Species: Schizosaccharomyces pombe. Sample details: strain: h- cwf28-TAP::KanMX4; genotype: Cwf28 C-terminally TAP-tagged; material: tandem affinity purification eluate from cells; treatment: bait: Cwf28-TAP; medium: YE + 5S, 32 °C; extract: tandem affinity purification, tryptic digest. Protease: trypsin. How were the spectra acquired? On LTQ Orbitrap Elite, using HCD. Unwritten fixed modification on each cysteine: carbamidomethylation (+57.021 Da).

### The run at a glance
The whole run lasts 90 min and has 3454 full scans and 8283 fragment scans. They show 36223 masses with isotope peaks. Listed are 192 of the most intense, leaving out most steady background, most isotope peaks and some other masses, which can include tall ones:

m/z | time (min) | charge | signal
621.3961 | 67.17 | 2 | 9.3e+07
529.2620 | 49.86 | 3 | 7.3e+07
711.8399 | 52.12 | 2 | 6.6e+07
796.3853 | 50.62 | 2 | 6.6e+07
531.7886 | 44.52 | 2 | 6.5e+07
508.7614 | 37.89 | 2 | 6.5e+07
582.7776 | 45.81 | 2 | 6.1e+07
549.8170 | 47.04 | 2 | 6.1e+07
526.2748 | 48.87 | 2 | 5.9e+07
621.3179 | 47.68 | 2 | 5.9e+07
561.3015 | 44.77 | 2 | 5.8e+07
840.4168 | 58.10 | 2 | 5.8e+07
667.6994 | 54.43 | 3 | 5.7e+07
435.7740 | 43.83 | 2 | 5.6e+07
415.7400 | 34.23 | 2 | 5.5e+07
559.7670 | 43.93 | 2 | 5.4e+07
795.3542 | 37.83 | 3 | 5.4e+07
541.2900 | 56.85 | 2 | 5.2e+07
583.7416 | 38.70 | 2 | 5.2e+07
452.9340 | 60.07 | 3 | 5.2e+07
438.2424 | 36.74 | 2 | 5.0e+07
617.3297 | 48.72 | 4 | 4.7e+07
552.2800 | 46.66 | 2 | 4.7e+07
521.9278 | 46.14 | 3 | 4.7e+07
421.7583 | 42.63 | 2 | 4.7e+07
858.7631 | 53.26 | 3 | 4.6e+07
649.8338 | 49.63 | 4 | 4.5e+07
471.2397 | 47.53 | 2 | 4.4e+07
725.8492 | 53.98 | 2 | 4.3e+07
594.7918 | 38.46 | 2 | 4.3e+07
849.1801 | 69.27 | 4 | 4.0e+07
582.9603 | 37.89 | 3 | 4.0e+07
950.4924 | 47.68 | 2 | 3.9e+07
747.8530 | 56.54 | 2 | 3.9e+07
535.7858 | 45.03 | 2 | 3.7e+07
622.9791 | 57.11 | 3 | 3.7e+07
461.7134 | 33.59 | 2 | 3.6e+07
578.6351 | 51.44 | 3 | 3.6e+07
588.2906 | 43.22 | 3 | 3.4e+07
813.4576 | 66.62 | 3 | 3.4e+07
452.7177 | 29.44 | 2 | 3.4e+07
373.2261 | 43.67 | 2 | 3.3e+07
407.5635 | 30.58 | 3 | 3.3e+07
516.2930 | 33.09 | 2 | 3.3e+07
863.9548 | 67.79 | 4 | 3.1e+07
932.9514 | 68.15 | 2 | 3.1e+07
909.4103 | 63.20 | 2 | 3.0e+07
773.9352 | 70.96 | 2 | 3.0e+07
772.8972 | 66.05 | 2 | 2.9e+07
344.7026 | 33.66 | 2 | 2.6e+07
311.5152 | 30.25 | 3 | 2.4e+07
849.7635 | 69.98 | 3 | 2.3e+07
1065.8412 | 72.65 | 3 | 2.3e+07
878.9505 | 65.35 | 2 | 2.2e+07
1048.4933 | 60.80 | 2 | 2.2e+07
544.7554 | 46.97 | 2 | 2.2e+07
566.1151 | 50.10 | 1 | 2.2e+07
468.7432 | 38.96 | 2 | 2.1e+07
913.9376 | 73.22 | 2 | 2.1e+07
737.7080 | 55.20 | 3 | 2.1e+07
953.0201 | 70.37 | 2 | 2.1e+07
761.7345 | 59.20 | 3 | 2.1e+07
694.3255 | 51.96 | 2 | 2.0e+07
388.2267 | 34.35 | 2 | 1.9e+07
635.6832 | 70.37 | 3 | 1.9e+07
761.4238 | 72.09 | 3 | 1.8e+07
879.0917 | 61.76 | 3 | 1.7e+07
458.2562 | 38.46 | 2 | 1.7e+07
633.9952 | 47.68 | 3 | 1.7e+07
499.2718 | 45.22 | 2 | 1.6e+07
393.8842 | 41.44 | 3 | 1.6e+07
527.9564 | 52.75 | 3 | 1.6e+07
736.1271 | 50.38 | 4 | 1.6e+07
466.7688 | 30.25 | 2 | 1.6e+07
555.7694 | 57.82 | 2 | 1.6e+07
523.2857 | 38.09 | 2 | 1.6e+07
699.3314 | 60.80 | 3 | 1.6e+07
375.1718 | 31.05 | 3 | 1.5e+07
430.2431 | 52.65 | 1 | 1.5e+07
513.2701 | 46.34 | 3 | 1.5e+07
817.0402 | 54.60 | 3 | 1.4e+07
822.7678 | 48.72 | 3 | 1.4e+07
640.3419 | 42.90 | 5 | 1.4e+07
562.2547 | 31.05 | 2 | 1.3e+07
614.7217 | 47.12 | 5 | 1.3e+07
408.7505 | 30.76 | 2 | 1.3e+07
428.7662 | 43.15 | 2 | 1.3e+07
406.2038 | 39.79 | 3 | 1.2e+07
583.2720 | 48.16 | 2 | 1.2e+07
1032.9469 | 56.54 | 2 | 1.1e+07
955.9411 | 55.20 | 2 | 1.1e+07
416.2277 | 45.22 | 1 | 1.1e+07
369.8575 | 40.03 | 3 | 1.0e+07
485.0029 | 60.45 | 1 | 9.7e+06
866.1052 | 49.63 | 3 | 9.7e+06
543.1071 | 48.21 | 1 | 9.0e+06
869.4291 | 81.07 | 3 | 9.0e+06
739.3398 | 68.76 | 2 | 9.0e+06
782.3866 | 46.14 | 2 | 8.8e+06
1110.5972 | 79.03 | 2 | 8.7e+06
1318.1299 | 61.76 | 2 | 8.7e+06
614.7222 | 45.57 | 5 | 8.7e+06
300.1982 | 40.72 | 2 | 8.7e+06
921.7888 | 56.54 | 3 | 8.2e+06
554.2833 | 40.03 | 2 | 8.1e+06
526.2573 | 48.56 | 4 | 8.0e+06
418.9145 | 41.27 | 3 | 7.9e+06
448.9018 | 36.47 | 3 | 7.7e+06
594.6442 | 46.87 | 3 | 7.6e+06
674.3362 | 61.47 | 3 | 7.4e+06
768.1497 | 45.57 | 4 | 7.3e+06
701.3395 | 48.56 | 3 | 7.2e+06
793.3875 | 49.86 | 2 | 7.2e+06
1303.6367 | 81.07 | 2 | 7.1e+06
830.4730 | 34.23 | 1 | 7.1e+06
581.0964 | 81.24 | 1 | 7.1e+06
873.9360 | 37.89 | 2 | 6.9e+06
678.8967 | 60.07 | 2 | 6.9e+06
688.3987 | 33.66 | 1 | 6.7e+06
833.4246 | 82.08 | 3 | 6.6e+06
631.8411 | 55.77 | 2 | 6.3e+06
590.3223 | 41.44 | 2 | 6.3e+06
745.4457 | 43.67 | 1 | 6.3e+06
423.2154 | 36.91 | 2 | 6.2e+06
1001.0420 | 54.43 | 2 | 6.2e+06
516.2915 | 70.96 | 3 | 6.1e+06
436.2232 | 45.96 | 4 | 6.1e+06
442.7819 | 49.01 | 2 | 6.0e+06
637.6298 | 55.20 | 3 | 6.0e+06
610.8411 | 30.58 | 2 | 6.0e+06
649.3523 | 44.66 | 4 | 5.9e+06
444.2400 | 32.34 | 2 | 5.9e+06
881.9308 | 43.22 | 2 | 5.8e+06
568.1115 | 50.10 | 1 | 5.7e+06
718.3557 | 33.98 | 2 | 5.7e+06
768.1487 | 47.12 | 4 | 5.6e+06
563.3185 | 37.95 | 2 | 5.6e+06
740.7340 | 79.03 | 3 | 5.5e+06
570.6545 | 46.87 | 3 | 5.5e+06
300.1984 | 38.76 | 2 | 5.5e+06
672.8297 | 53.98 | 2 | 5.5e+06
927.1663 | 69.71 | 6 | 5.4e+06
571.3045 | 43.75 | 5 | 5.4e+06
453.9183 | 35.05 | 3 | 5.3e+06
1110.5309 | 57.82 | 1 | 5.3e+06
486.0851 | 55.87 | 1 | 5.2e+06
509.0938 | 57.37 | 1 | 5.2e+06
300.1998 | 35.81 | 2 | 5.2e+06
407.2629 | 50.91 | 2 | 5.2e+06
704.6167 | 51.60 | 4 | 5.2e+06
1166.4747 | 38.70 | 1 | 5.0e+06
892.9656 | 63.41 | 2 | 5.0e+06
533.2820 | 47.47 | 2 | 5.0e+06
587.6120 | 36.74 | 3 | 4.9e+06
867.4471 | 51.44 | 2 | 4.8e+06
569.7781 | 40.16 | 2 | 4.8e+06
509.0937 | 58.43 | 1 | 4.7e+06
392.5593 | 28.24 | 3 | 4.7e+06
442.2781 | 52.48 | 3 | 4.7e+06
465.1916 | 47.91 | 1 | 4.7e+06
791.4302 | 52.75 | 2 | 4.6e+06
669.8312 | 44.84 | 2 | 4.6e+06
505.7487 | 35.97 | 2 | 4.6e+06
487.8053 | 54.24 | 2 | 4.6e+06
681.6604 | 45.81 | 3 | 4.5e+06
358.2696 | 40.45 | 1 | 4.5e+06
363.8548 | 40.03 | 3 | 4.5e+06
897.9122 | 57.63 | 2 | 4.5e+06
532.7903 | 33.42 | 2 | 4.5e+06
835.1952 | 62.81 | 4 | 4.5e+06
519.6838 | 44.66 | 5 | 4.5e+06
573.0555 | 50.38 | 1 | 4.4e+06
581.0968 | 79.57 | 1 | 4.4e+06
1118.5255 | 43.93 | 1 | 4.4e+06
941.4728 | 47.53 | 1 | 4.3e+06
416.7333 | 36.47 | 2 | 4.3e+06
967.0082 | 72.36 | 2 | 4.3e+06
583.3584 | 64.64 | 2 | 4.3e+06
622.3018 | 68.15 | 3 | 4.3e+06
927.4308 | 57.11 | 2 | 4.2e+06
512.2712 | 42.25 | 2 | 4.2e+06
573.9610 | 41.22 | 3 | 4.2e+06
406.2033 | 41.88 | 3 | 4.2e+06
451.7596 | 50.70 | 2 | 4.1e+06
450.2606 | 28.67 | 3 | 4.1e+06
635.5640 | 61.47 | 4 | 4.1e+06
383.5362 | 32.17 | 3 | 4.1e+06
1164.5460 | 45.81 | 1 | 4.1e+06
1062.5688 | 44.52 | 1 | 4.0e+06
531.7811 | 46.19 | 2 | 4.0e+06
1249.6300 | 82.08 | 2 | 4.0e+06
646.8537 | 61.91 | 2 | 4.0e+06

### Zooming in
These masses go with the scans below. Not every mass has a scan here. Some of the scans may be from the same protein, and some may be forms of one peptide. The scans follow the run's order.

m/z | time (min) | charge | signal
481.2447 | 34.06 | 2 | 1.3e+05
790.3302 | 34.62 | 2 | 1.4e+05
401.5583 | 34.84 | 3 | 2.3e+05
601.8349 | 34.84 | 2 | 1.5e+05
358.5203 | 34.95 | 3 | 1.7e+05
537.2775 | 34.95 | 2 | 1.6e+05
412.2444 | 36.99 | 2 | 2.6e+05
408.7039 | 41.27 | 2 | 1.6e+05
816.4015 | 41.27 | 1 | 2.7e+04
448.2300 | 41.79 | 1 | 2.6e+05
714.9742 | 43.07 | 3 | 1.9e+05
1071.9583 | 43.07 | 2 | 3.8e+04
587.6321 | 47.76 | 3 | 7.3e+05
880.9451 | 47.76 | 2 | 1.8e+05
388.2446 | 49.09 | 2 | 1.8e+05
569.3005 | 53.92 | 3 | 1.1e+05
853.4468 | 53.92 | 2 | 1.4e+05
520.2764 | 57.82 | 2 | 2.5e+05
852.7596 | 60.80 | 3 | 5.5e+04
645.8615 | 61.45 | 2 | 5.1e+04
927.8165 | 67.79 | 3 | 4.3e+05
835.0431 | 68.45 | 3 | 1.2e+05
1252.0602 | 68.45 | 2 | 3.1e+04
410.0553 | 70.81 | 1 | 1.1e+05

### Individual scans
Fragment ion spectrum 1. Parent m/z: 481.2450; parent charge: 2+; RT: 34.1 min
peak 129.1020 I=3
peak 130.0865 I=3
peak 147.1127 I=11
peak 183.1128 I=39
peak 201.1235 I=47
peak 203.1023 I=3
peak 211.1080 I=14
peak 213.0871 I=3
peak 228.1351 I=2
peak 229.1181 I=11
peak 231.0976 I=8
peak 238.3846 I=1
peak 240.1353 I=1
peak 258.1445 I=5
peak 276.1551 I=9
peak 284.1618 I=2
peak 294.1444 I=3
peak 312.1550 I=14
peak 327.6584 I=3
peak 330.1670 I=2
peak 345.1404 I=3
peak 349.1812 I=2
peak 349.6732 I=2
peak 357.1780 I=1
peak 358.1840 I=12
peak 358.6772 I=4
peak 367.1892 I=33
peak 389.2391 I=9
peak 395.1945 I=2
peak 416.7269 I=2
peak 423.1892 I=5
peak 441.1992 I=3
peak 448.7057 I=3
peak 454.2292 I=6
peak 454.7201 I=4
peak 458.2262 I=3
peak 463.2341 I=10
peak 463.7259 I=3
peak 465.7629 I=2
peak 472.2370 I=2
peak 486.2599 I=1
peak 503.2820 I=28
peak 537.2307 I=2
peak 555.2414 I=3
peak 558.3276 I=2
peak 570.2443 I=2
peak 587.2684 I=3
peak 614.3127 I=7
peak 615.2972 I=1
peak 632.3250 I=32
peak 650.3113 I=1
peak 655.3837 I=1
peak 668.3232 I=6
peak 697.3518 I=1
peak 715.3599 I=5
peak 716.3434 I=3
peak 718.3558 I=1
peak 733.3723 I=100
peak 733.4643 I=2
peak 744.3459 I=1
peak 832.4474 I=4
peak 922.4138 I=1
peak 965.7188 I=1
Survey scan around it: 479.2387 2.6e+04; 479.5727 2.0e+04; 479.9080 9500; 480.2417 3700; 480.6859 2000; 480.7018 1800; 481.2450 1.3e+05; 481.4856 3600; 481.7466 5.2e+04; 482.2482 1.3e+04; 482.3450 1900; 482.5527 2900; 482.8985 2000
What each peak is: 147.1127 -> y1 +K | 276.1551 -> y2 +E | 389.2391 -> y3 +L | 503.2820 -> y4 +N | 632.3250 -> y5 +E | 733.3723 -> y6 +T | 367.1892 -> y6++ | 832.4474 -> y7 +V | 416.7269 -> y7++ | 229.1181 -> b2 +EV | 330.1670 -> b3 +T | 129.1020 -> y1-H2O | 130.0865 -> y1-NH3 | 258.1445 -> y2-H2O | 486.2599 -> y4-NH3 | 614.3127 -> y5-H2O | 615.2972 -> y5-NH3 | 715.3599 -> y6-H2O | 716.3434 -> y6-NH3 | 358.1840 -> y6-H2O++ | 358.6772 -> y6-NH3++ | 211.1080 -> b2-H2O | 312.1550 -> b3-H2O | 441.1992 -> b4-H2O | 555.2414 -> b5-H2O | 668.3232 -> b6-H2O | 201.1235 -> a2 | 472.2370 -> prec-H2O++ | 203.1023 -> internal TE-CO | 213.0871 -> internal TE-H2O | 228.1351 -> internal NL | 231.0976 -> internal TE | 345.1404 -> internal TEN | 357.1780 -> internal ENL | 458.2262 -> internal TENL
Best hit: EVTENLEK (0.99)
Protein: Uncharacterized J domain-containing protein C4H3.01 (SPAC4H3.01, Q10209)

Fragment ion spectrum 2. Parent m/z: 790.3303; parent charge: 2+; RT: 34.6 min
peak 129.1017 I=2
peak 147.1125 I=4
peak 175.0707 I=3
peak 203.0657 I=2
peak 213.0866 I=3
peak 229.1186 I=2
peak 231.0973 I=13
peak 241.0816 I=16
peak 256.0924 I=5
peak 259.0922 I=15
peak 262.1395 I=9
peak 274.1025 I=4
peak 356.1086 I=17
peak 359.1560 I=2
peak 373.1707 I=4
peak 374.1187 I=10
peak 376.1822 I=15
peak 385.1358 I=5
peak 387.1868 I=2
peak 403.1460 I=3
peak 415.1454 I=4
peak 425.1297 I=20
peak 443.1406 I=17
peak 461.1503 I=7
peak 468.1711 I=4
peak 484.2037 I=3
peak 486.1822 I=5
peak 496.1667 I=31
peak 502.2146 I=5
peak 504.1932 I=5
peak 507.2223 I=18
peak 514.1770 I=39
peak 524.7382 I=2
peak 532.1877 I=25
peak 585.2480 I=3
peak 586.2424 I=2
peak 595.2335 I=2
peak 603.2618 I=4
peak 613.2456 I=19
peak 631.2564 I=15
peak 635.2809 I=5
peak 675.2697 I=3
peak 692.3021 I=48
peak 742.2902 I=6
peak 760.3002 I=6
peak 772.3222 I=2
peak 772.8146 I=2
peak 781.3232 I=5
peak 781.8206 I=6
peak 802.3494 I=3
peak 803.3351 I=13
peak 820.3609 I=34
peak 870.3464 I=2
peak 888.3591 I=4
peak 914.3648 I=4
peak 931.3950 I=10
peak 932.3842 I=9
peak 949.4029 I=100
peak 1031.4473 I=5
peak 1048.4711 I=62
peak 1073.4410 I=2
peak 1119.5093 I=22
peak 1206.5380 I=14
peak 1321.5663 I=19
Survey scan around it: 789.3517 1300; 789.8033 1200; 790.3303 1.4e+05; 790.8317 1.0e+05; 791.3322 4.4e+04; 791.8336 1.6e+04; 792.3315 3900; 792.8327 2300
What each peak is: 147.1125 -> y1 +K | 262.1395 -> y2 +D | 376.1822 -> y3 +N | 507.2223 -> y4 +M | 635.2809 -> y5 +Q | 692.3021 -> y6 +G | 820.3609 -> y7 +Q | 949.4029 -> y8 +E | 1048.4711 -> y9 +V | 524.7382 -> y9++ | 1119.5093 -> y10 +A | 1206.5380 -> y11 +S | 1321.5663 -> y12 +D | 259.0922 -> b2 +EE | 374.1187 -> b3 +D | 461.1503 -> b4 +S | 532.1877 -> b5 +A | 631.2564 -> b6 +V | 760.3002 -> b7 +E | 888.3591 -> b8 +Q | 1073.4410 -> b10 +GQ | 129.1017 -> y1-H2O | 359.1560 -> y3-NH3 | 675.2697 -> y6-NH3 | 802.3494 -> y7-H2O | 803.3351 -> y7-NH3 | 931.3950 -> y8-H2O | 932.3842 -> y8-NH3 | 1031.4473 -> y9-NH3 | 241.0816 -> b2-H2O | 356.1086 -> b3-H2O | 443.1406 -> b4-H2O | 514.1770 -> b5-H2O | 613.2456 -> b6-H2O | 742.2902 -> b7-H2O | 870.3464 -> b8-H2O | 231.0973 -> a2 | 504.1932 -> a5 | 603.2618 -> a6 | 781.3232 -> prec-H2O++ | 781.8206 -> prec-NH3++ | 175.0707 -> internal DS-CO | 203.0657 -> internal DS | 229.1186 -> internal VE | 256.0924 -> internal DSA-H2O | 274.1025 -> internal DSA | 373.1707 -> internal DSAV | 387.1868 -> internal SAVE | 403.1460 -> internal EDSA
Best hit: EEDSAVEQGQMNDK (0.99)
Protein: Uncharacterized J domain-containing protein C4H3.01 (SPAC4H3.01, Q10209)

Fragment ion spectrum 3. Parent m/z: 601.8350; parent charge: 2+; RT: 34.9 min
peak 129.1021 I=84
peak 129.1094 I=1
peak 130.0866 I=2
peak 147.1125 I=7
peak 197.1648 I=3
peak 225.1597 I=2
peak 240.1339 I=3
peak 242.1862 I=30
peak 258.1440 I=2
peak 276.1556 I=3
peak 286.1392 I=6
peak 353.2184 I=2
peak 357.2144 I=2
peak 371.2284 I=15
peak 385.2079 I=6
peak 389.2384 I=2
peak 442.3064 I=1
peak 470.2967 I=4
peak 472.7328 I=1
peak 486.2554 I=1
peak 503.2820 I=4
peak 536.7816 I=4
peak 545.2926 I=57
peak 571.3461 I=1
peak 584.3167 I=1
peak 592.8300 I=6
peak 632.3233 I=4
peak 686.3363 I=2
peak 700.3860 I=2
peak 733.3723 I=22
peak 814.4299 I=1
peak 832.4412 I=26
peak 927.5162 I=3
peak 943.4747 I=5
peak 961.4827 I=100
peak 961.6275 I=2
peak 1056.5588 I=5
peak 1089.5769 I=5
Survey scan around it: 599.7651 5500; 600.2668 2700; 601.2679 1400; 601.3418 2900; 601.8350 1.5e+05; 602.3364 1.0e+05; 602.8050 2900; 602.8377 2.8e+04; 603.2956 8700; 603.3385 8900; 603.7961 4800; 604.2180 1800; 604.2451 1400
Relative to scan 1, this peptide measures about 241.18 Da heavier. The peaks in common include that scan's y1, y2, y3, y4, y5, y6 and y7. Shifted by that mass: scan 1's b2 to 470.2967 (b4 here), b3 to 571.3461 (b5 here).
What each peak is: 147.1125 -> y1 +K | 276.1556 -> y2 +E | 389.2384 -> y3 +L | 503.2820 -> y4 +N | 632.3233 -> y5 +E | 733.3723 -> y6 +T | 832.4412 -> y7 +V | 961.4827 -> y8 +E | 1089.5769 -> y9 +K | 545.2926 -> y9++ | 242.1862 -> b2 +IK | 371.2284 -> b3 +E | 470.2967 -> b4 +V | 571.3461 -> b5 +T | 700.3860 -> b6 +E | 814.4299 -> b7 +N | 927.5162 -> b8 +L | 1056.5588 -> b9 +E | 129.1021 -> y1-H2O | 130.0866 -> y1-NH3 | 258.1440 -> y2-H2O | 486.2554 -> y4-NH3 | 943.4747 -> y8-H2O | 472.7328 -> y8-NH3++ | 536.7816 -> y9-NH3++ | 225.1597 -> b2-NH3 | 353.2184 -> b3-H2O | 592.8300 -> prec-H2O++ | 357.2144 -> internal KEV
Best hit: IKEVTENLEK (0.99)
Protein: Uncharacterized J domain-containing protein C4H3.01 (SPAC4H3.01, Q10209)

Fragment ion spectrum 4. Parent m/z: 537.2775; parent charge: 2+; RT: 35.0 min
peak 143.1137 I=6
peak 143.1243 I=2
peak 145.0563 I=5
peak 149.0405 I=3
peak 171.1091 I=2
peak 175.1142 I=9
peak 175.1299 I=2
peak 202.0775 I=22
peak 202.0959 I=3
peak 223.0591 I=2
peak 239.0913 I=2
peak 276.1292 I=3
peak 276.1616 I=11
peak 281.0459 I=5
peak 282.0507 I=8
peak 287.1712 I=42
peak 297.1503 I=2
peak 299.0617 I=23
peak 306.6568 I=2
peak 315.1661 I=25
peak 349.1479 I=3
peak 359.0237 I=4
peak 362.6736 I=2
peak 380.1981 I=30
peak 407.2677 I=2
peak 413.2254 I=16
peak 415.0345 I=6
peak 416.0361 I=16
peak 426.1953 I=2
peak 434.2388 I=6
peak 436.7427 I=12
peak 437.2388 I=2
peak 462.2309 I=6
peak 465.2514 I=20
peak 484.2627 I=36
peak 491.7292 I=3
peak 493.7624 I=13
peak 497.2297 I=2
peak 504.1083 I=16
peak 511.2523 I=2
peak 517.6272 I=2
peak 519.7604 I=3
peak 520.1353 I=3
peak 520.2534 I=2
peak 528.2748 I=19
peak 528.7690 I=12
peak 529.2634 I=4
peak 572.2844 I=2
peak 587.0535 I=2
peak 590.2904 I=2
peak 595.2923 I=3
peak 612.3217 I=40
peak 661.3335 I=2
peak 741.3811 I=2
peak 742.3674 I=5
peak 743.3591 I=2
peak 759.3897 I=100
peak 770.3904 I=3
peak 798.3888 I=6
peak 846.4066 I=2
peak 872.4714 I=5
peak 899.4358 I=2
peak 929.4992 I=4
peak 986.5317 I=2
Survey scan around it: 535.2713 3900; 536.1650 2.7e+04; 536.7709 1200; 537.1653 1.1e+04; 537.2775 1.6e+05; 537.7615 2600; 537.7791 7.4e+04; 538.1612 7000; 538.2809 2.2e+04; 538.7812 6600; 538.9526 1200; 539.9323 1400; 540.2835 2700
What each peak is: 413.2254 -> y3 +HTR | 484.2627 -> y4 +A | 612.3217 -> y5 +Q | 759.3897 -> y6 +F | 380.1981 -> y6++ | 872.4714 -> y7 +I | 436.7427 -> y7++ | 929.4992 -> y8 +G | 465.2514 -> y8++ | 493.7624 -> y9++ +G | 315.1661 -> b4 | 462.2309 -> b5 +F | 590.2904 -> b6 +Q | 661.3335 -> b7 +A | 798.3888 -> b8 +H | 899.4358 -> b9 +T | 595.2923 -> y5-NH3 | 741.3811 -> y6-H2O | 742.3674 -> y6-NH3 | 572.2844 -> b6-H2O | 287.1712 -> a4 | 434.2388 -> a5 | 770.3904 -> a8 | 528.2748 -> prec-H2O++ | 528.7690 -> prec-NH3++
Best hit: SGGIFQAHTR (0.99)
Protein: Large ribosomal subunit protein uL2C (rpl803, P0CT72)

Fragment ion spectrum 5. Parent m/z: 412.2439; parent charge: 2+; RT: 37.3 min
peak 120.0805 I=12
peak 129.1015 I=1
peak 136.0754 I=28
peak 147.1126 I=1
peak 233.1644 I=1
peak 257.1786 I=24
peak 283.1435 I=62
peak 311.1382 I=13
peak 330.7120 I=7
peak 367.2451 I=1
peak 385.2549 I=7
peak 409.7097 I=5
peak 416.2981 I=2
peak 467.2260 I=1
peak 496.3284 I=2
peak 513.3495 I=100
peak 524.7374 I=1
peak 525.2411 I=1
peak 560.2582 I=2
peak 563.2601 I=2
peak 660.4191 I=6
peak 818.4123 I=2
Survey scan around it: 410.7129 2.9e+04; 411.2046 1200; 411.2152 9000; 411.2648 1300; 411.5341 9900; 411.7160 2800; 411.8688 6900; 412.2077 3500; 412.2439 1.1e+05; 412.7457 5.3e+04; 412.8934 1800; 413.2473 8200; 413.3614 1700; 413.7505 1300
What each peak is: none made
Best hit: unknown

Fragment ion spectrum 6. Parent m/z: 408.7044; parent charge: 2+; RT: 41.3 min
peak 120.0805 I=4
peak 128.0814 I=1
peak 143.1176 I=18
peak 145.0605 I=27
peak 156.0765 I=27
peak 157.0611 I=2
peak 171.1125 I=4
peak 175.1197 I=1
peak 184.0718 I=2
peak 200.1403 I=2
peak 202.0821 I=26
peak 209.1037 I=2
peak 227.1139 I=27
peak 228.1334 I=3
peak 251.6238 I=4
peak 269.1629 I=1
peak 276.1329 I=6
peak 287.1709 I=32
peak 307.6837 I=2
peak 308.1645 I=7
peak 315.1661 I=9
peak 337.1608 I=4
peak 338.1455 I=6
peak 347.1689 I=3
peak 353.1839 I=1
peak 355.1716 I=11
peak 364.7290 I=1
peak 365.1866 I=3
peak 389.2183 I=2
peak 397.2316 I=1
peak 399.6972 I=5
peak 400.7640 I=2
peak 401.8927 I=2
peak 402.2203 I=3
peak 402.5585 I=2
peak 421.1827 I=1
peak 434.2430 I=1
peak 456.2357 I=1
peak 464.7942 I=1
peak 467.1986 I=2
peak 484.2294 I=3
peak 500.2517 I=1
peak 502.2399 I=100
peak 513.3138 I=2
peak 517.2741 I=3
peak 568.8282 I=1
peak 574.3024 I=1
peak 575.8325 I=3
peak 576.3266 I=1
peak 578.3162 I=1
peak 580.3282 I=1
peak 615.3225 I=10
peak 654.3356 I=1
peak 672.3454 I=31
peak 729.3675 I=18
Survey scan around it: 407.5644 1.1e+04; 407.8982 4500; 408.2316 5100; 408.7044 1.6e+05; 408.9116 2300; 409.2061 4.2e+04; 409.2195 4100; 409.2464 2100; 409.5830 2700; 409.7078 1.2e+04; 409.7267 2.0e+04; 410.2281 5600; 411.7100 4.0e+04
Relative to scan 4, the neutral mass is about 257.15 Da lighter. Shared peaks include scan 4's b4. Moved by the same mass, divided by the ion's charge: that scan's y3 to 156.0765 (y1 here), y4 to 227.1139 (y2 here), y5 to 355.1716 (y3 here), y6 to 502.2399 (y4 here), y6++ to 251.6238 (y4++ here).
What each peak is: 156.0765 -> y1 +H | 227.1139 -> y2 +A | 355.1716 -> y3 +Q | 502.2399 -> y4 +F | 251.6238 -> y4++ | 615.3225 -> y5 +I | 308.1645 -> y5++ | 672.3454 -> y6 +G | 729.3675 -> y7 +G | 365.1866 -> y7++ | 145.0605 -> b2 +SG | 202.0821 -> b3 +G | 315.1661 -> b4 +I | 209.1037 -> y2-H2O | 337.1608 -> y3-H2O | 338.1455 -> y3-NH3 | 484.2294 -> y4-H2O | 184.0718 -> b3-H2O | 287.1709 -> a4 | 399.6972 -> prec-H2O++ | 143.1176 -> internal GI-CO | 171.1125 -> internal GI | 228.1334 -> internal GGI | 276.1329 -> internal FQ | 347.1689 -> internal FQA | 389.2183 -> internal IFQ | 120.0805 -> Imm-F
Best hit: SGGIFQAH (0.99)
Protein: Large ribosomal subunit protein uL2C (rpl803, P0CT72)

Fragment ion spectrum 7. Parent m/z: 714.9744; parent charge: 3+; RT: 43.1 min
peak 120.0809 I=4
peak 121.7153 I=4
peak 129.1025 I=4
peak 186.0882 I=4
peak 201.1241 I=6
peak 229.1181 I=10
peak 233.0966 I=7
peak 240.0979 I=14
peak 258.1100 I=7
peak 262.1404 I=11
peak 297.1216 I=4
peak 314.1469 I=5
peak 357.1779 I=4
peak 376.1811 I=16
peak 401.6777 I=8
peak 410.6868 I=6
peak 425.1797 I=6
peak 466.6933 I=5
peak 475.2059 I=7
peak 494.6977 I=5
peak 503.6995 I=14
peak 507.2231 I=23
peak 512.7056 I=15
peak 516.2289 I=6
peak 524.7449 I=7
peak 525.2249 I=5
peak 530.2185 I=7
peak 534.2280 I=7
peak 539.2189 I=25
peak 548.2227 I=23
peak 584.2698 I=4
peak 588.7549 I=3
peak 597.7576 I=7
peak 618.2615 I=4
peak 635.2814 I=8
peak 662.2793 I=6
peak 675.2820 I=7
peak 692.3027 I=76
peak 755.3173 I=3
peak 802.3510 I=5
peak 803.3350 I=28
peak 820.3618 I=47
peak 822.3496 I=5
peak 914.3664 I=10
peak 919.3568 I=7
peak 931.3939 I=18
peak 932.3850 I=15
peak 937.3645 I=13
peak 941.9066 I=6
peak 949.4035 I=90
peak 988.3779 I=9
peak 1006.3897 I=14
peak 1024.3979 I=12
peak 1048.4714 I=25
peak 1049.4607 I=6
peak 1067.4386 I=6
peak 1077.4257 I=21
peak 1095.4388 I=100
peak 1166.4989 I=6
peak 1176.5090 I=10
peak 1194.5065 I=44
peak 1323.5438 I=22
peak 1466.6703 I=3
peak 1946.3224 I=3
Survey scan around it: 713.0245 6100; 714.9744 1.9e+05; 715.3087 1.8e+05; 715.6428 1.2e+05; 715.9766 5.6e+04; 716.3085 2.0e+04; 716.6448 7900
Against scan 2, this peptide measures about 563.26 Da heavier. The peaks in common include that scan's y3, y4, y5, y6, y7, y8, y9 and y9++. Moved by the same mass: scan 2's b2 to 822.3496 (b6 here), b3 to 937.3645 (b7 here), b4 to 1024.3979 (b8 here), b5 to 1095.4388 (b9 here), b6 to 1194.5065 (b10 here).
What each peak is: 262.1404 -> y2 +DK | 376.1811 -> y3 +N | 507.2231 -> y4 +M | 635.2814 -> y5 +Q | 692.3027 -> y6 +G | 820.3618 -> y7 +Q | 410.6868 -> y7++ | 949.4035 -> y8 +E | 475.2059 -> y8++ | 1048.4714 -> y9 +V | 524.7449 -> y9++ | 941.9066 -> y16++ | 822.3496 -> b6 | 937.3645 -> b7 +D | 1024.3979 -> b8 +S | 512.7056 -> b8++ | 1095.4388 -> b9 +A | 548.2227 -> b9++ | 1194.5065 -> b10 +V | 597.7576 -> b10++ | 1323.5438 -> b11 +E | 662.2793 -> b11++ | 129.1025 -> y1-H2O | 618.2615 -> y5-NH3 | 802.3510 -> y7-H2O | 803.3350 -> y7-NH3 | 401.6777 -> y7-H2O++ | 931.3939 -> y8-H2O | 932.3850 -> y8-NH3 | 466.6933 -> y8-NH3++ | 516.2289 -> y9-NH3++ | 919.3568 -> b7-H2O | 1006.3897 -> b8-H2O | 503.6995 -> b8-H2O++ | 1077.4257 -> b9-H2O | 539.2189 -> b9-H2O++ | 1176.5090 -> b10-H2O | 588.7549 -> b10-H2O++ | 233.0966 -> a2 | 1067.4386 -> a9 | 186.0882 -> internal QG | 201.1241 -> internal VE-CO | 229.1181 -> internal VE | 240.0979 -> internal EQ-H2O | 258.1100 -> internal EQ | 314.1469 -> internal QGQ | 357.1779 -> internal VEQ | 530.2185 -> internal REED | 120.0809 -> Imm-F
Best hit: EMFREEDSAVEQGQMNDK (0.99)
Protein: Uncharacterized J domain-containing protein C4H3.01 (SPAC4H3.01, Q10209)

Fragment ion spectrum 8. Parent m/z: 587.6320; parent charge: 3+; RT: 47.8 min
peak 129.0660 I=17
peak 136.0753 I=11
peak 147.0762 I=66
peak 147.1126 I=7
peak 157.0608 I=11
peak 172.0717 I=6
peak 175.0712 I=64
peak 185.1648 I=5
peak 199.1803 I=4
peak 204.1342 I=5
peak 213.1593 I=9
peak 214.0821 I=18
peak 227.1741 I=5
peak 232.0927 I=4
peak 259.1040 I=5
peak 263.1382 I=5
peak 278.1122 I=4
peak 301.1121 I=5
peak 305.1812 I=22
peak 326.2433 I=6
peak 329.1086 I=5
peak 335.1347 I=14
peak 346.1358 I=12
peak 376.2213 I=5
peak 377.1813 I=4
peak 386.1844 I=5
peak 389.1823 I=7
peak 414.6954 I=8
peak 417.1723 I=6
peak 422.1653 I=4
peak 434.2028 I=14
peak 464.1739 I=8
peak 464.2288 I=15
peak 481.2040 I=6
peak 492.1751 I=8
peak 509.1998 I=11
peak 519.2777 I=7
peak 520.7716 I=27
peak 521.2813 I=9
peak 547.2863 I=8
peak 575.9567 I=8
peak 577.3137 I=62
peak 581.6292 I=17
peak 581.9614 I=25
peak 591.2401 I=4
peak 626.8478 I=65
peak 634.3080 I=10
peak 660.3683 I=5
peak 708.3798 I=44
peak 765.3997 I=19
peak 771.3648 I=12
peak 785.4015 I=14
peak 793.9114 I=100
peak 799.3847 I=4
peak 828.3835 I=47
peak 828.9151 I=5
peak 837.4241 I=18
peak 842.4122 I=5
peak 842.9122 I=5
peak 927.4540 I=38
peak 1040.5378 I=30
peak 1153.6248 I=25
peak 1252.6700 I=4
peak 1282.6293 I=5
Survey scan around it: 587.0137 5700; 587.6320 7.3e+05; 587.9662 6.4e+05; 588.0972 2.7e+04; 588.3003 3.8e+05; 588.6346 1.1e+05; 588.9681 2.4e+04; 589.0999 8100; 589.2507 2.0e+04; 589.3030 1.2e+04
What each peak is: 147.1126 -> y1 +K | 204.1342 -> y2 +G | 305.1812 -> y3 +T | 519.2777 -> y5 +VD | 634.3080 -> y6 +D | 771.3648 -> y7 +H | 386.1844 -> y7++ | 828.3835 -> y8 +G | 414.6954 -> y8++ | 927.4540 -> y9 +V | 464.2288 -> y9++ | 1040.5378 -> y10 +I | 520.7716 -> y10++ | 1153.6248 -> y11 +I | 577.3137 -> y11++ | 626.8478 -> y12++ +V | 708.3798 -> y13++ +Y | 765.3997 -> y14++ +N | 793.9114 -> y15++ +G | 837.4241 -> y16++ +S | 175.0712 -> b2 +SS | 232.0927 -> b3 +G | 346.1358 -> b4 +N | 509.1998 -> b5 +Y | 377.1813 -> y7-H2O++ | 785.4015 -> y15-NH3++ | 828.9151 -> y16-NH3++ | 157.0608 -> b2-H2O | 214.0821 -> b3-H2O | 329.1086 -> b4-NH3 | 492.1751 -> b5-NH3 | 591.2401 -> b6-NH3 | 799.3847 -> b16-NH3++ | 147.0762 -> a2 | 481.2040 -> a5 | 581.6292 -> prec-H2O+++ | 581.9614 -> prec-NH3+++ | 172.0717 -> internal GN | 185.1648 -> internal VI-CO | 199.1803 -> internal II-CO | 213.1593 -> internal VI | 227.1741 -> internal II | 259.1040 -> internal SGN | 263.1382 -> internal YV | 278.1122 -> internal NY | 326.2433 -> internal VII | 335.1347 -> internal GNY | 376.2213 -> internal YVI | 422.1653 -> internal SGNY | 434.2028 -> internal GNYV | 136.0753 -> Imm-Y
Best hit: SSGNYVIIVGHDVDTGK (0.99)
Protein: Large ribosomal subunit protein uL2C (rpl803, P0CT72)

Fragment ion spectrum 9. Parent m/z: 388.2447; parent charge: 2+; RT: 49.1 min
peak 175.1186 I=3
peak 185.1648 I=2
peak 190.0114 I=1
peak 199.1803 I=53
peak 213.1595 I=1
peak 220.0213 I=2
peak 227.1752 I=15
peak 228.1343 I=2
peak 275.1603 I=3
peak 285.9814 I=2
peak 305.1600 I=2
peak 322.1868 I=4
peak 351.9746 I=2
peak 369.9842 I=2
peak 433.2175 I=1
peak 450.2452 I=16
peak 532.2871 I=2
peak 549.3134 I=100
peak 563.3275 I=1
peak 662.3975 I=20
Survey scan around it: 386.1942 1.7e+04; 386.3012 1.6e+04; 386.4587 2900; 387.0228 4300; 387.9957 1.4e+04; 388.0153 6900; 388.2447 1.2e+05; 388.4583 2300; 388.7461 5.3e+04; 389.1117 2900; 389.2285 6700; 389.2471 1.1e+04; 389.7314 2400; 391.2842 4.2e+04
What each peak is: 175.1186 -> y1 +R | 563.3275 -> y5 | 662.3975 -> y6 +V | 213.1595 -> b2 +LV | 185.1648 -> a2
Best hit: LVFAVAR (0.90)
Protein: Uncharacterized amino-acid permease C794.03 (SPCC794.03, O59813)

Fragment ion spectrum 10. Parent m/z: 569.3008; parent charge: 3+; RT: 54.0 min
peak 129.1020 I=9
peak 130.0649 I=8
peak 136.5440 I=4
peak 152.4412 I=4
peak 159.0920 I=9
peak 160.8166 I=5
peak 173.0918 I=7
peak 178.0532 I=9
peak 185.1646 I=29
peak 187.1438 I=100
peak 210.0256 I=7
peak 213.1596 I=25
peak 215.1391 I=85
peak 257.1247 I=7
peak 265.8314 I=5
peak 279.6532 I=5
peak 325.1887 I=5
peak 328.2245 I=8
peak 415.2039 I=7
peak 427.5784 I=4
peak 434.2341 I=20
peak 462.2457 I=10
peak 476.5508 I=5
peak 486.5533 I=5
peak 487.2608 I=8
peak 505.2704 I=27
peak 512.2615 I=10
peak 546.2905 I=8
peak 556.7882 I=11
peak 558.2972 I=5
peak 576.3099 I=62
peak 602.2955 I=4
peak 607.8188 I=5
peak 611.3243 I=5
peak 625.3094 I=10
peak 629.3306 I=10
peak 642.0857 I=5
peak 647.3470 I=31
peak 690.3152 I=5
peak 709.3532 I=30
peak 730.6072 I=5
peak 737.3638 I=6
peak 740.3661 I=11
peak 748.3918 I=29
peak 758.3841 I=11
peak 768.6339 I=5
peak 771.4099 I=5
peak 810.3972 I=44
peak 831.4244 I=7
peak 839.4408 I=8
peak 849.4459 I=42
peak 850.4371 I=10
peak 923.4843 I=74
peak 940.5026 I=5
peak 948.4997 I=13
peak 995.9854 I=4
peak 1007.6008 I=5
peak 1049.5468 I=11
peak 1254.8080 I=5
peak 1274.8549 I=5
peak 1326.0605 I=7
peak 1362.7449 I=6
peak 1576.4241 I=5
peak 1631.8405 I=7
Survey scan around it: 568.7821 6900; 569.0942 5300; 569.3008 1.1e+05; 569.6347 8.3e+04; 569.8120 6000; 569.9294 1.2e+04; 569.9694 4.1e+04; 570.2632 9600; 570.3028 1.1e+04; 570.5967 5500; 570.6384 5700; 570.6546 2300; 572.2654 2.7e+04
What each peak is: 434.2341 -> y4 | 505.2704 -> y5 +A | 576.3099 -> y6 +A | 647.3470 -> y7 +A | 748.3918 -> y8 +T | 849.4459 -> y9 +T | 948.4997 -> y10 +V | 1049.5468 -> y11 +T | 215.1391 -> b2 +TL | 758.3841 -> b8 | 487.2608 -> y5-H2O | 558.2972 -> y6-H2O | 279.6532 -> y6-H2O++ | 629.3306 -> y7-H2O | 831.4244 -> y9-H2O | 737.3638 -> y16-H2O++ | 325.1887 -> b4-H2O | 740.3661 -> b8-H2O | 839.4408 -> b9-H2O | 940.5026 -> b10-H2O | 187.1438 -> a2 | 173.0918 -> internal TA | 257.1247 -> internal AGGA | 159.0920 -> Imm-W
Best hit: TLAGGAWTVTTAAATSAR (0.99)
Protein: Large ribosomal subunit protein eL43B (rpl4302, O94686)

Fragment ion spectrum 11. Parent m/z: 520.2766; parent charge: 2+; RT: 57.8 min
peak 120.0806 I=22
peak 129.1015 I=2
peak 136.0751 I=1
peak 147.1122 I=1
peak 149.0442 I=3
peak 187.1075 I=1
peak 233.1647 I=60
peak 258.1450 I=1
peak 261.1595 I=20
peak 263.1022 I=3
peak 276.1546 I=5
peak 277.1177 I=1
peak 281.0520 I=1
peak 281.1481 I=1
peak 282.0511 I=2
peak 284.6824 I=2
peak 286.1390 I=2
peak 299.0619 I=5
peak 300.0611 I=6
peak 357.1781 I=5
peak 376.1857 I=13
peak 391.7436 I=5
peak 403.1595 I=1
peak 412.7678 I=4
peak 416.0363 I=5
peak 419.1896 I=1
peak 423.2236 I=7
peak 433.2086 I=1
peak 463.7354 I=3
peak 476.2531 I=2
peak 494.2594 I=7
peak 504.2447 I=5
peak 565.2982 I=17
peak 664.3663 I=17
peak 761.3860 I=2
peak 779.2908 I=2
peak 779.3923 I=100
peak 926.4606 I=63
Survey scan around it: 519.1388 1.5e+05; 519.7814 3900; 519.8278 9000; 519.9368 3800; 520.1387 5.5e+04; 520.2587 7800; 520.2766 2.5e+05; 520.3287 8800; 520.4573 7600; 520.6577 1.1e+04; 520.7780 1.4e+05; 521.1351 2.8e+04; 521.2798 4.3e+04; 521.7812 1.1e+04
What each peak is: 147.1122 -> y1 +K | 276.1546 -> y2 +E | 423.2236 -> y3 +F | 494.2594 -> y4 +A | 565.2982 -> y5 +A | 664.3663 -> y6 +V | 779.3923 -> y7 +D | 926.4606 -> y8 +F | 463.7354 -> y8++ | 261.1595 -> b2 +IF | 376.1857 -> b3 +D | 129.1015 -> y1-H2O | 258.1450 -> y2-H2O | 476.2531 -> y4-H2O | 761.3860 -> y7-H2O | 233.1647 -> a2 | 263.1022 -> internal FD | 277.1177 -> internal FE | 286.1390 -> internal DVA | 357.1781 -> internal DVAA | 419.1896 -> internal AAFE | 433.2086 -> internal FDVA | 120.0806 -> Imm-F
Best hit: IFDVAAFEK (0.99)
Protein: Large ribosomal subunit protein eL22 (rpl22, Q09668)

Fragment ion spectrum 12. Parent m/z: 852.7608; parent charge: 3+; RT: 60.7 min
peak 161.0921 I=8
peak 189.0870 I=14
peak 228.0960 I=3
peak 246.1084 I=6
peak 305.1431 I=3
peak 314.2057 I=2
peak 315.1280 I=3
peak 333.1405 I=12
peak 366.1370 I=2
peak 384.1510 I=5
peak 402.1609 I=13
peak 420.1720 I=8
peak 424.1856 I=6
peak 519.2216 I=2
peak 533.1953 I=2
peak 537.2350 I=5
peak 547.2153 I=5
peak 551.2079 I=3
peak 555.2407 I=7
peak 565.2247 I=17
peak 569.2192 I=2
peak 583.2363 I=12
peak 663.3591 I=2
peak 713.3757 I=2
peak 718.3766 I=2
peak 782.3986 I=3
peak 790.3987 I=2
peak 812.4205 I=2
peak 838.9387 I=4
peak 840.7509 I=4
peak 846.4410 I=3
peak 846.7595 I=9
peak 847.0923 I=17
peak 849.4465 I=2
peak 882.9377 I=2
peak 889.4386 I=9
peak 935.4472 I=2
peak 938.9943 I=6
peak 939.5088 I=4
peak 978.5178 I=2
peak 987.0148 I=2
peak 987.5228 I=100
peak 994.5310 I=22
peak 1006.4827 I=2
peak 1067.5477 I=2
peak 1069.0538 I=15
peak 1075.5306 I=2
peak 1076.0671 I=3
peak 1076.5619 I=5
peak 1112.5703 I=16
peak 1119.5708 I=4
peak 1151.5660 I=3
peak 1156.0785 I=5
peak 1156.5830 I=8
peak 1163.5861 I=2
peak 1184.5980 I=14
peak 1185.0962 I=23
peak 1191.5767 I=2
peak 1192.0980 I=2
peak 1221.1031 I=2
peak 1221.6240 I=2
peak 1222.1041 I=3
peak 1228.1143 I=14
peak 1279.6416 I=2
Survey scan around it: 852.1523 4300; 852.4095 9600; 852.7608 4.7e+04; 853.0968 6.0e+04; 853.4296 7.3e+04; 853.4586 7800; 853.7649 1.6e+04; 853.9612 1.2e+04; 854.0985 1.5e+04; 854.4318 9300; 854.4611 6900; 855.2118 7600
What each peak is: none made
Best hit: no confident match

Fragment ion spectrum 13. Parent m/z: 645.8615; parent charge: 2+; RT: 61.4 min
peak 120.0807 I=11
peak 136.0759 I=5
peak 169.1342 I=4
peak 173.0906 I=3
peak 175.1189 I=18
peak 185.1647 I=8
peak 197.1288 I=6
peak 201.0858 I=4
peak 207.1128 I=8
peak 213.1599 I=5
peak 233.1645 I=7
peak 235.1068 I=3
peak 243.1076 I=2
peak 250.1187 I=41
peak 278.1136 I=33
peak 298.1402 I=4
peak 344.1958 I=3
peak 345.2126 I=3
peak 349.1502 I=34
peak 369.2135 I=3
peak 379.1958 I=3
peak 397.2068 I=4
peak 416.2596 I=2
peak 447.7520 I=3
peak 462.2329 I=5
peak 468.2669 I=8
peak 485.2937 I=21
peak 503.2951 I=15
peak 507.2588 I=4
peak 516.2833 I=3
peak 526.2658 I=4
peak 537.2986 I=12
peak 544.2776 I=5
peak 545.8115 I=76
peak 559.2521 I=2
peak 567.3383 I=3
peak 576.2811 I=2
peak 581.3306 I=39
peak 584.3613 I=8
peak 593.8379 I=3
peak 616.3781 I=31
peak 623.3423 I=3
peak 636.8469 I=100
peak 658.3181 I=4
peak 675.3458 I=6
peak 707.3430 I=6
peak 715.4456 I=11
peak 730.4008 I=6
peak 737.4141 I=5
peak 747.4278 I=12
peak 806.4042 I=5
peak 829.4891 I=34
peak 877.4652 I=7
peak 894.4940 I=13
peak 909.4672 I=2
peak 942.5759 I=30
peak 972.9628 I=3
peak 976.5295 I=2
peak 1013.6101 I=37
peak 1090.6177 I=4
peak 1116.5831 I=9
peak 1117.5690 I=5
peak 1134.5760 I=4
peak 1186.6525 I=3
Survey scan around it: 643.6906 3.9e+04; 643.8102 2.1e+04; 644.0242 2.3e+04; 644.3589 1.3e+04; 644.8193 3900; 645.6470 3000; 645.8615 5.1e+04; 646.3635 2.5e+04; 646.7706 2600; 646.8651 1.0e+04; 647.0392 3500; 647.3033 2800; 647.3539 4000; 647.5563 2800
What each peak is: 175.1189 -> y1 +R | 416.2596 -> y3 +QL | 503.2951 -> y4 +S | 616.3781 -> y5 +L | 715.4456 -> y6 +V | 829.4891 -> y7 +N | 942.5759 -> y8 +L | 1013.6101 -> y9 +A | 278.1136 -> b2 +NY | 349.1502 -> b3 +A | 462.2329 -> b4 +L | 576.2811 -> b5 +N | 675.3458 -> b6 +V | 559.2521 -> b5-NH3 | 658.3181 -> b6-NH3 | 250.1187 -> a2 | 185.1647 -> internal VL-CO | 207.1128 -> internal YA-CO | 213.1599 -> internal VL | 235.1068 -> internal YA | 136.0759 -> Imm-Y
Best hit: NYALNVLSQLR (0.99)
Protein: Iron-sensing transcriptional repressor (fep1, Q10134)

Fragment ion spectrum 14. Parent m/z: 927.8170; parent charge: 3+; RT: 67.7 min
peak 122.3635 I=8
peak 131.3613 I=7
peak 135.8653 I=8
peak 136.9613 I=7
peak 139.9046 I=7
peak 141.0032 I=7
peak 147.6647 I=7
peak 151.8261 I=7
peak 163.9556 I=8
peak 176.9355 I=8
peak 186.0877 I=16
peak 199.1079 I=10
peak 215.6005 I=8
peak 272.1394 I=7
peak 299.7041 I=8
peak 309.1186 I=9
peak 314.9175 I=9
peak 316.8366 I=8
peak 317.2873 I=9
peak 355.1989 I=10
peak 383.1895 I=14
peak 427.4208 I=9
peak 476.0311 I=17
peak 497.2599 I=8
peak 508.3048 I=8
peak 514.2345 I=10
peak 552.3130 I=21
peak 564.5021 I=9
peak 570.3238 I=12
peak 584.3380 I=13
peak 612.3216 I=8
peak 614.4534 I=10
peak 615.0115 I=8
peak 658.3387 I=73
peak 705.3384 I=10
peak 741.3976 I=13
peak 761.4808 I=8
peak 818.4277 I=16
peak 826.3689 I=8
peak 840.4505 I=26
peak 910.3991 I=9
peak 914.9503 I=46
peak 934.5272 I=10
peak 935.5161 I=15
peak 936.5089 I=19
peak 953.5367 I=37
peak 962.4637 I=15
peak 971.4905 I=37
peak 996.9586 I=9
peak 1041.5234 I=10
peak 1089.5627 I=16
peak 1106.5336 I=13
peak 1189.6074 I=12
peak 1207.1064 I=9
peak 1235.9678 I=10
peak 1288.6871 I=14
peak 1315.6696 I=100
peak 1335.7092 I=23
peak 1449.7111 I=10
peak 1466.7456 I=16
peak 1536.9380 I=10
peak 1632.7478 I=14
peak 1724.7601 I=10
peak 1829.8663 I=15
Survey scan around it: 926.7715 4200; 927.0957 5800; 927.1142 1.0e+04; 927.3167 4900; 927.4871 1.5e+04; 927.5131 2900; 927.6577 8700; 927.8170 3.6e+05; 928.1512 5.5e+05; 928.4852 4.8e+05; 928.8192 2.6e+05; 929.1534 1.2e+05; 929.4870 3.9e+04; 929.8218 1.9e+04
What each peak is: 705.3384 -> y6 | 818.4277 -> y7 +I | 1089.5627 -> y10 +GTI | 1315.6696 -> y12 +PE | 658.3387 -> y12++ | 1632.7478 -> y15 +GEM | 914.9503 -> y17++ +PV | 971.4905 -> y18++ +L | 186.0877 -> b2 +NA | 570.3238 -> b6 | 741.3976 -> b8 +GN | 840.4505 -> b9 +V | 953.5367 -> b10 +L | 1335.7092 -> b14 | 1466.7456 -> b15 +M | 552.3130 -> b6-H2O | 935.5161 -> b10-H2O | 936.5089 -> b10-NH3 | 383.1895 -> internal PVGE | 514.2345 -> internal PVGEM
Best hit: NAALTVGNVLPVGEMPEGTIISNVEEK (0.90)
Protein: Large ribosomal subunit protein uL2C (rpl803, P0CT72)

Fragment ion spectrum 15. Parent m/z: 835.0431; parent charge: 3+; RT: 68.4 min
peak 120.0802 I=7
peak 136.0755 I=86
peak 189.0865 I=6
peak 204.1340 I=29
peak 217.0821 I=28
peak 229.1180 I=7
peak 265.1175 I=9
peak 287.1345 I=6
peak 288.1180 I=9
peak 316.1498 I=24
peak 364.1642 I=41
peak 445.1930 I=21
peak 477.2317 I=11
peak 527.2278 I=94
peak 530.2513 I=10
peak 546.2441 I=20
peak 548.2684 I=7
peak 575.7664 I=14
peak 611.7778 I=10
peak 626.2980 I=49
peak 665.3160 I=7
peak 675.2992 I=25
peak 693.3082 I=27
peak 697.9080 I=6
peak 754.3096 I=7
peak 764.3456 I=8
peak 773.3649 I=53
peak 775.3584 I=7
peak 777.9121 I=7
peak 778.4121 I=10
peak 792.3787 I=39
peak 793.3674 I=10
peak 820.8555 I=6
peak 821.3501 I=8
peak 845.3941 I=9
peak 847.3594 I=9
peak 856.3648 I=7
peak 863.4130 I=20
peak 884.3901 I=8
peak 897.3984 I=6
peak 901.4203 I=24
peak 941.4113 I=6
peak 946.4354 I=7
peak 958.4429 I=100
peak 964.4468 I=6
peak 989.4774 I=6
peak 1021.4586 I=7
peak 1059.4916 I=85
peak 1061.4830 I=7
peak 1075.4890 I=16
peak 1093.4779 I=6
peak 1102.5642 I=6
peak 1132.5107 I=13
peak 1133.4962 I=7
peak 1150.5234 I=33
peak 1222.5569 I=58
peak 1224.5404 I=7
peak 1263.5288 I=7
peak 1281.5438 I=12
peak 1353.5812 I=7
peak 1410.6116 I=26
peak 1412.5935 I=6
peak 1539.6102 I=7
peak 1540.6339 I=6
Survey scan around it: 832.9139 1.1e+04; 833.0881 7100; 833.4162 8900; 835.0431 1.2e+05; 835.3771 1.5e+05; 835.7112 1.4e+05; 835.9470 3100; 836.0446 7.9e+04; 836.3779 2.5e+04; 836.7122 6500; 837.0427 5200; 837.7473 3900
What each peak is: 204.1340 -> y2 +GK | 364.1642 -> y3 +C | 527.2278 -> y4 +Y | 626.2980 -> y5 +V | 773.3649 -> y6 +F | 901.4203 -> y7 +Q | 958.4429 -> y8 +G | 1059.4916 -> y9 +T | 530.2513 -> y9++ | 1222.5569 -> y10 +Y | 611.7778 -> y10++ | 1353.5812 -> y11 +M | 1410.6116 -> y12 +G | 820.8555 -> y14++ +TE | 856.3648 -> y15++ +A | 217.0821 -> b2 +TD | 316.1498 -> b3 +V | 445.1930 -> b4 +E | 546.2441 -> b5 +T | 693.3082 -> b6 +F | 792.3787 -> b7 +V | 863.4130 -> b8 +A | 1150.5234 -> b11 +TEG | 884.3901 -> y7-NH3 | 941.4113 -> y8-NH3 | 847.3594 -> y15-H2O++ | 897.3984 -> y16-NH3++ | 1021.4586 -> y18-NH3++ | 675.2992 -> b6-H2O | 845.3941 -> b8-H2O | 1075.4890 -> b10-H2O | 1132.5107 -> b11-H2O | 189.0865 -> a2 | 665.3160 -> a6 | 229.1180 -> internal VE | 265.1175 -> internal YT | 287.1345 -> internal TGQ | 288.1180 -> internal TEG | 477.2317 -> internal VETF | 120.0802 -> Imm-F | 136.0755 -> Imm-Y | 821.3501 -> y14++ iso1
Best hit: TDVETFVATEGMYTGQFVYCGK (0.99)
Protein: Large ribosomal subunit protein uL2C (rpl803, P0CT72)

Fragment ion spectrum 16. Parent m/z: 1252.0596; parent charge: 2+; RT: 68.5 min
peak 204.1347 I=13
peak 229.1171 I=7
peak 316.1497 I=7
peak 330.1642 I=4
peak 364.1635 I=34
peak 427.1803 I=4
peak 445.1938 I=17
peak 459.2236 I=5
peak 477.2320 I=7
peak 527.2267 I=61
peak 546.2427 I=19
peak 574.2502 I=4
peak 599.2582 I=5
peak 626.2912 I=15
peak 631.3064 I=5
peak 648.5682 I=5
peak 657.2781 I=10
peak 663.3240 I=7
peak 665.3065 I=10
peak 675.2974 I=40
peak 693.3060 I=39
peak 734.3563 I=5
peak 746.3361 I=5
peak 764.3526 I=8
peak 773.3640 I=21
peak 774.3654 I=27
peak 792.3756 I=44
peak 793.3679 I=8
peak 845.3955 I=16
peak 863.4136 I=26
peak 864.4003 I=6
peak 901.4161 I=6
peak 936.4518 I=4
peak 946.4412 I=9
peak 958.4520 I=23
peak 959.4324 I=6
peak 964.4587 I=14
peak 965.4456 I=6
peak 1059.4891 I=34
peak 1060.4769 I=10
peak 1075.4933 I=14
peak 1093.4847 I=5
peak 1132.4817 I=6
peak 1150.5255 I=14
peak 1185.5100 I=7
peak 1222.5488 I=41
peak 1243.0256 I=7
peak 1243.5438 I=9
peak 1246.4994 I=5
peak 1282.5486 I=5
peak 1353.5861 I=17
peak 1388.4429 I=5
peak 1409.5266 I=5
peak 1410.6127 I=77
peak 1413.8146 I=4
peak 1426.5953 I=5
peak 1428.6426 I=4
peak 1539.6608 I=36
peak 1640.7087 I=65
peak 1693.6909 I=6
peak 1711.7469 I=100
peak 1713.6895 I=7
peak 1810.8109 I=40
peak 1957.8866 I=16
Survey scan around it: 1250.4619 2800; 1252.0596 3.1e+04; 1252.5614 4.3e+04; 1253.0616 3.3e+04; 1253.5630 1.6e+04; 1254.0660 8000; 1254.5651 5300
Same neutral mass as scan 15, in a different charge state and at about the same time. Recurring here: that scan's y5, y6, y7, y8, y9, y10, y11 and y12.
What each peak is: 204.1347 -> y2 +GK | 364.1635 -> y3 +C | 527.2267 -> y4 +Y | 626.2912 -> y5 +V | 773.3640 -> y6 +F | 901.4161 -> y7 +Q | 958.4520 -> y8 +G | 1059.4891 -> y9 +T | 1222.5488 -> y10 +Y | 1353.5861 -> y11 +M | 1410.6127 -> y12 +G | 1539.6608 -> y13 +E | 1640.7087 -> y14 +T | 1711.7469 -> y15 +A | 1810.8109 -> y16 +V | 1957.8866 -> y17 +F | 316.1497 -> b3 +TDV | 445.1938 -> b4 +E | 546.2427 -> b5 +T | 693.3060 -> b6 +F | 792.3756 -> b7 +V | 863.4136 -> b8 +A | 964.4587 -> b9 +T | 1150.5255 -> b11 +EG | 427.1803 -> b4-H2O | 675.2974 -> b6-H2O | 774.3654 -> b7-H2O | 845.3955 -> b8-H2O | 946.4412 -> b9-H2O | 1075.4933 -> b10-H2O | 1243.5438 -> prec-NH3++ | 229.1171 -> internal VE | 330.1642 -> internal VET | 477.2320 -> internal VETF
Best hit: TDVETFVATEGMYTGQFVYCGK (0.99)
Protein: Large ribosomal subunit protein uL2C (rpl803, P0CT72)

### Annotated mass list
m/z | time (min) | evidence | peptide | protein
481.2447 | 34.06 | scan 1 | EVTENLEK | SPAC4H3.01
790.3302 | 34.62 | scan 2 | EEDSAVEQGQMNDK | SPAC4H3.01
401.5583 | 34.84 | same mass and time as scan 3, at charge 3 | IKEVTENLEK | SPAC4H3.01
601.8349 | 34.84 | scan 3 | IKEVTENLEK | SPAC4H3.01
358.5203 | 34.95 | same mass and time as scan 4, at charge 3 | SGGIFQAHTR | rpl803
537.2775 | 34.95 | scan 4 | SGGIFQAHTR | rpl803
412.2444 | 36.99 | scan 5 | unknown | -
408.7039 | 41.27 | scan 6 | SGGIFQAH | rpl803
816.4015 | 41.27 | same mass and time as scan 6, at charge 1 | SGGIFQAH | rpl803
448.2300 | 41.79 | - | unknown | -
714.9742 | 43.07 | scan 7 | EMFREEDSAVEQGQMNDK | SPAC4H3.01
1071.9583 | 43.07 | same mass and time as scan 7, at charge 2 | EMFREEDSAVEQGQMNDK | SPAC4H3.01
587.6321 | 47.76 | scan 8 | SSGNYVIIVGHDVDTGK | rpl803
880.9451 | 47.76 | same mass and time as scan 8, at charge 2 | SSGNYVIIVGHDVDTGK | rpl803
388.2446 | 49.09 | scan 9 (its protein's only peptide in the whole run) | LVFAVAR | SPCC794.03 (rests on one peptide)
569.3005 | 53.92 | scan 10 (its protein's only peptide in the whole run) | TLAGGAWTVTTAAATSAR | rpl4302 (rests on one peptide)
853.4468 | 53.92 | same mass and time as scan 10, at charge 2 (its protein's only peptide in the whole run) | TLAGGAWTVTTAAATSAR | rpl4302 (rests on one peptide)
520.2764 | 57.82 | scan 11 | IFDVAAFEK | rpl22
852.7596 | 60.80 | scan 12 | unknown | -
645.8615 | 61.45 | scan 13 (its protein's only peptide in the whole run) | NYALNVLSQLR | fep1 (rests on one peptide)
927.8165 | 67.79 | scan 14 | NAALTVGNVLPVGEMPEGTIISNVEEK | rpl803
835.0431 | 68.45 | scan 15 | TDVETFVATEGMYTGQFVYCGK | rpl803
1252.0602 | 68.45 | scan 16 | TDVETFVATEGMYTGQFVYCGK | rpl803
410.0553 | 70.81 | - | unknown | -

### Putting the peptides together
- Scans 1, 2, 3 and 7: 4 peptides of Uncharacterized J domain-containing protein C4H3.01 (SPAC4H3.01, Q10209). These scans cover residues 112-129 and 177-186 of its 392 residues.
- Scans 4, 6, 8, 14, 15 and 16: 5 peptides of Large ribosomal subunit protein uL2C (rpl803, P0CT72). These scans cover residues 11-20, 70-118 and 128-144 of its 253 residues.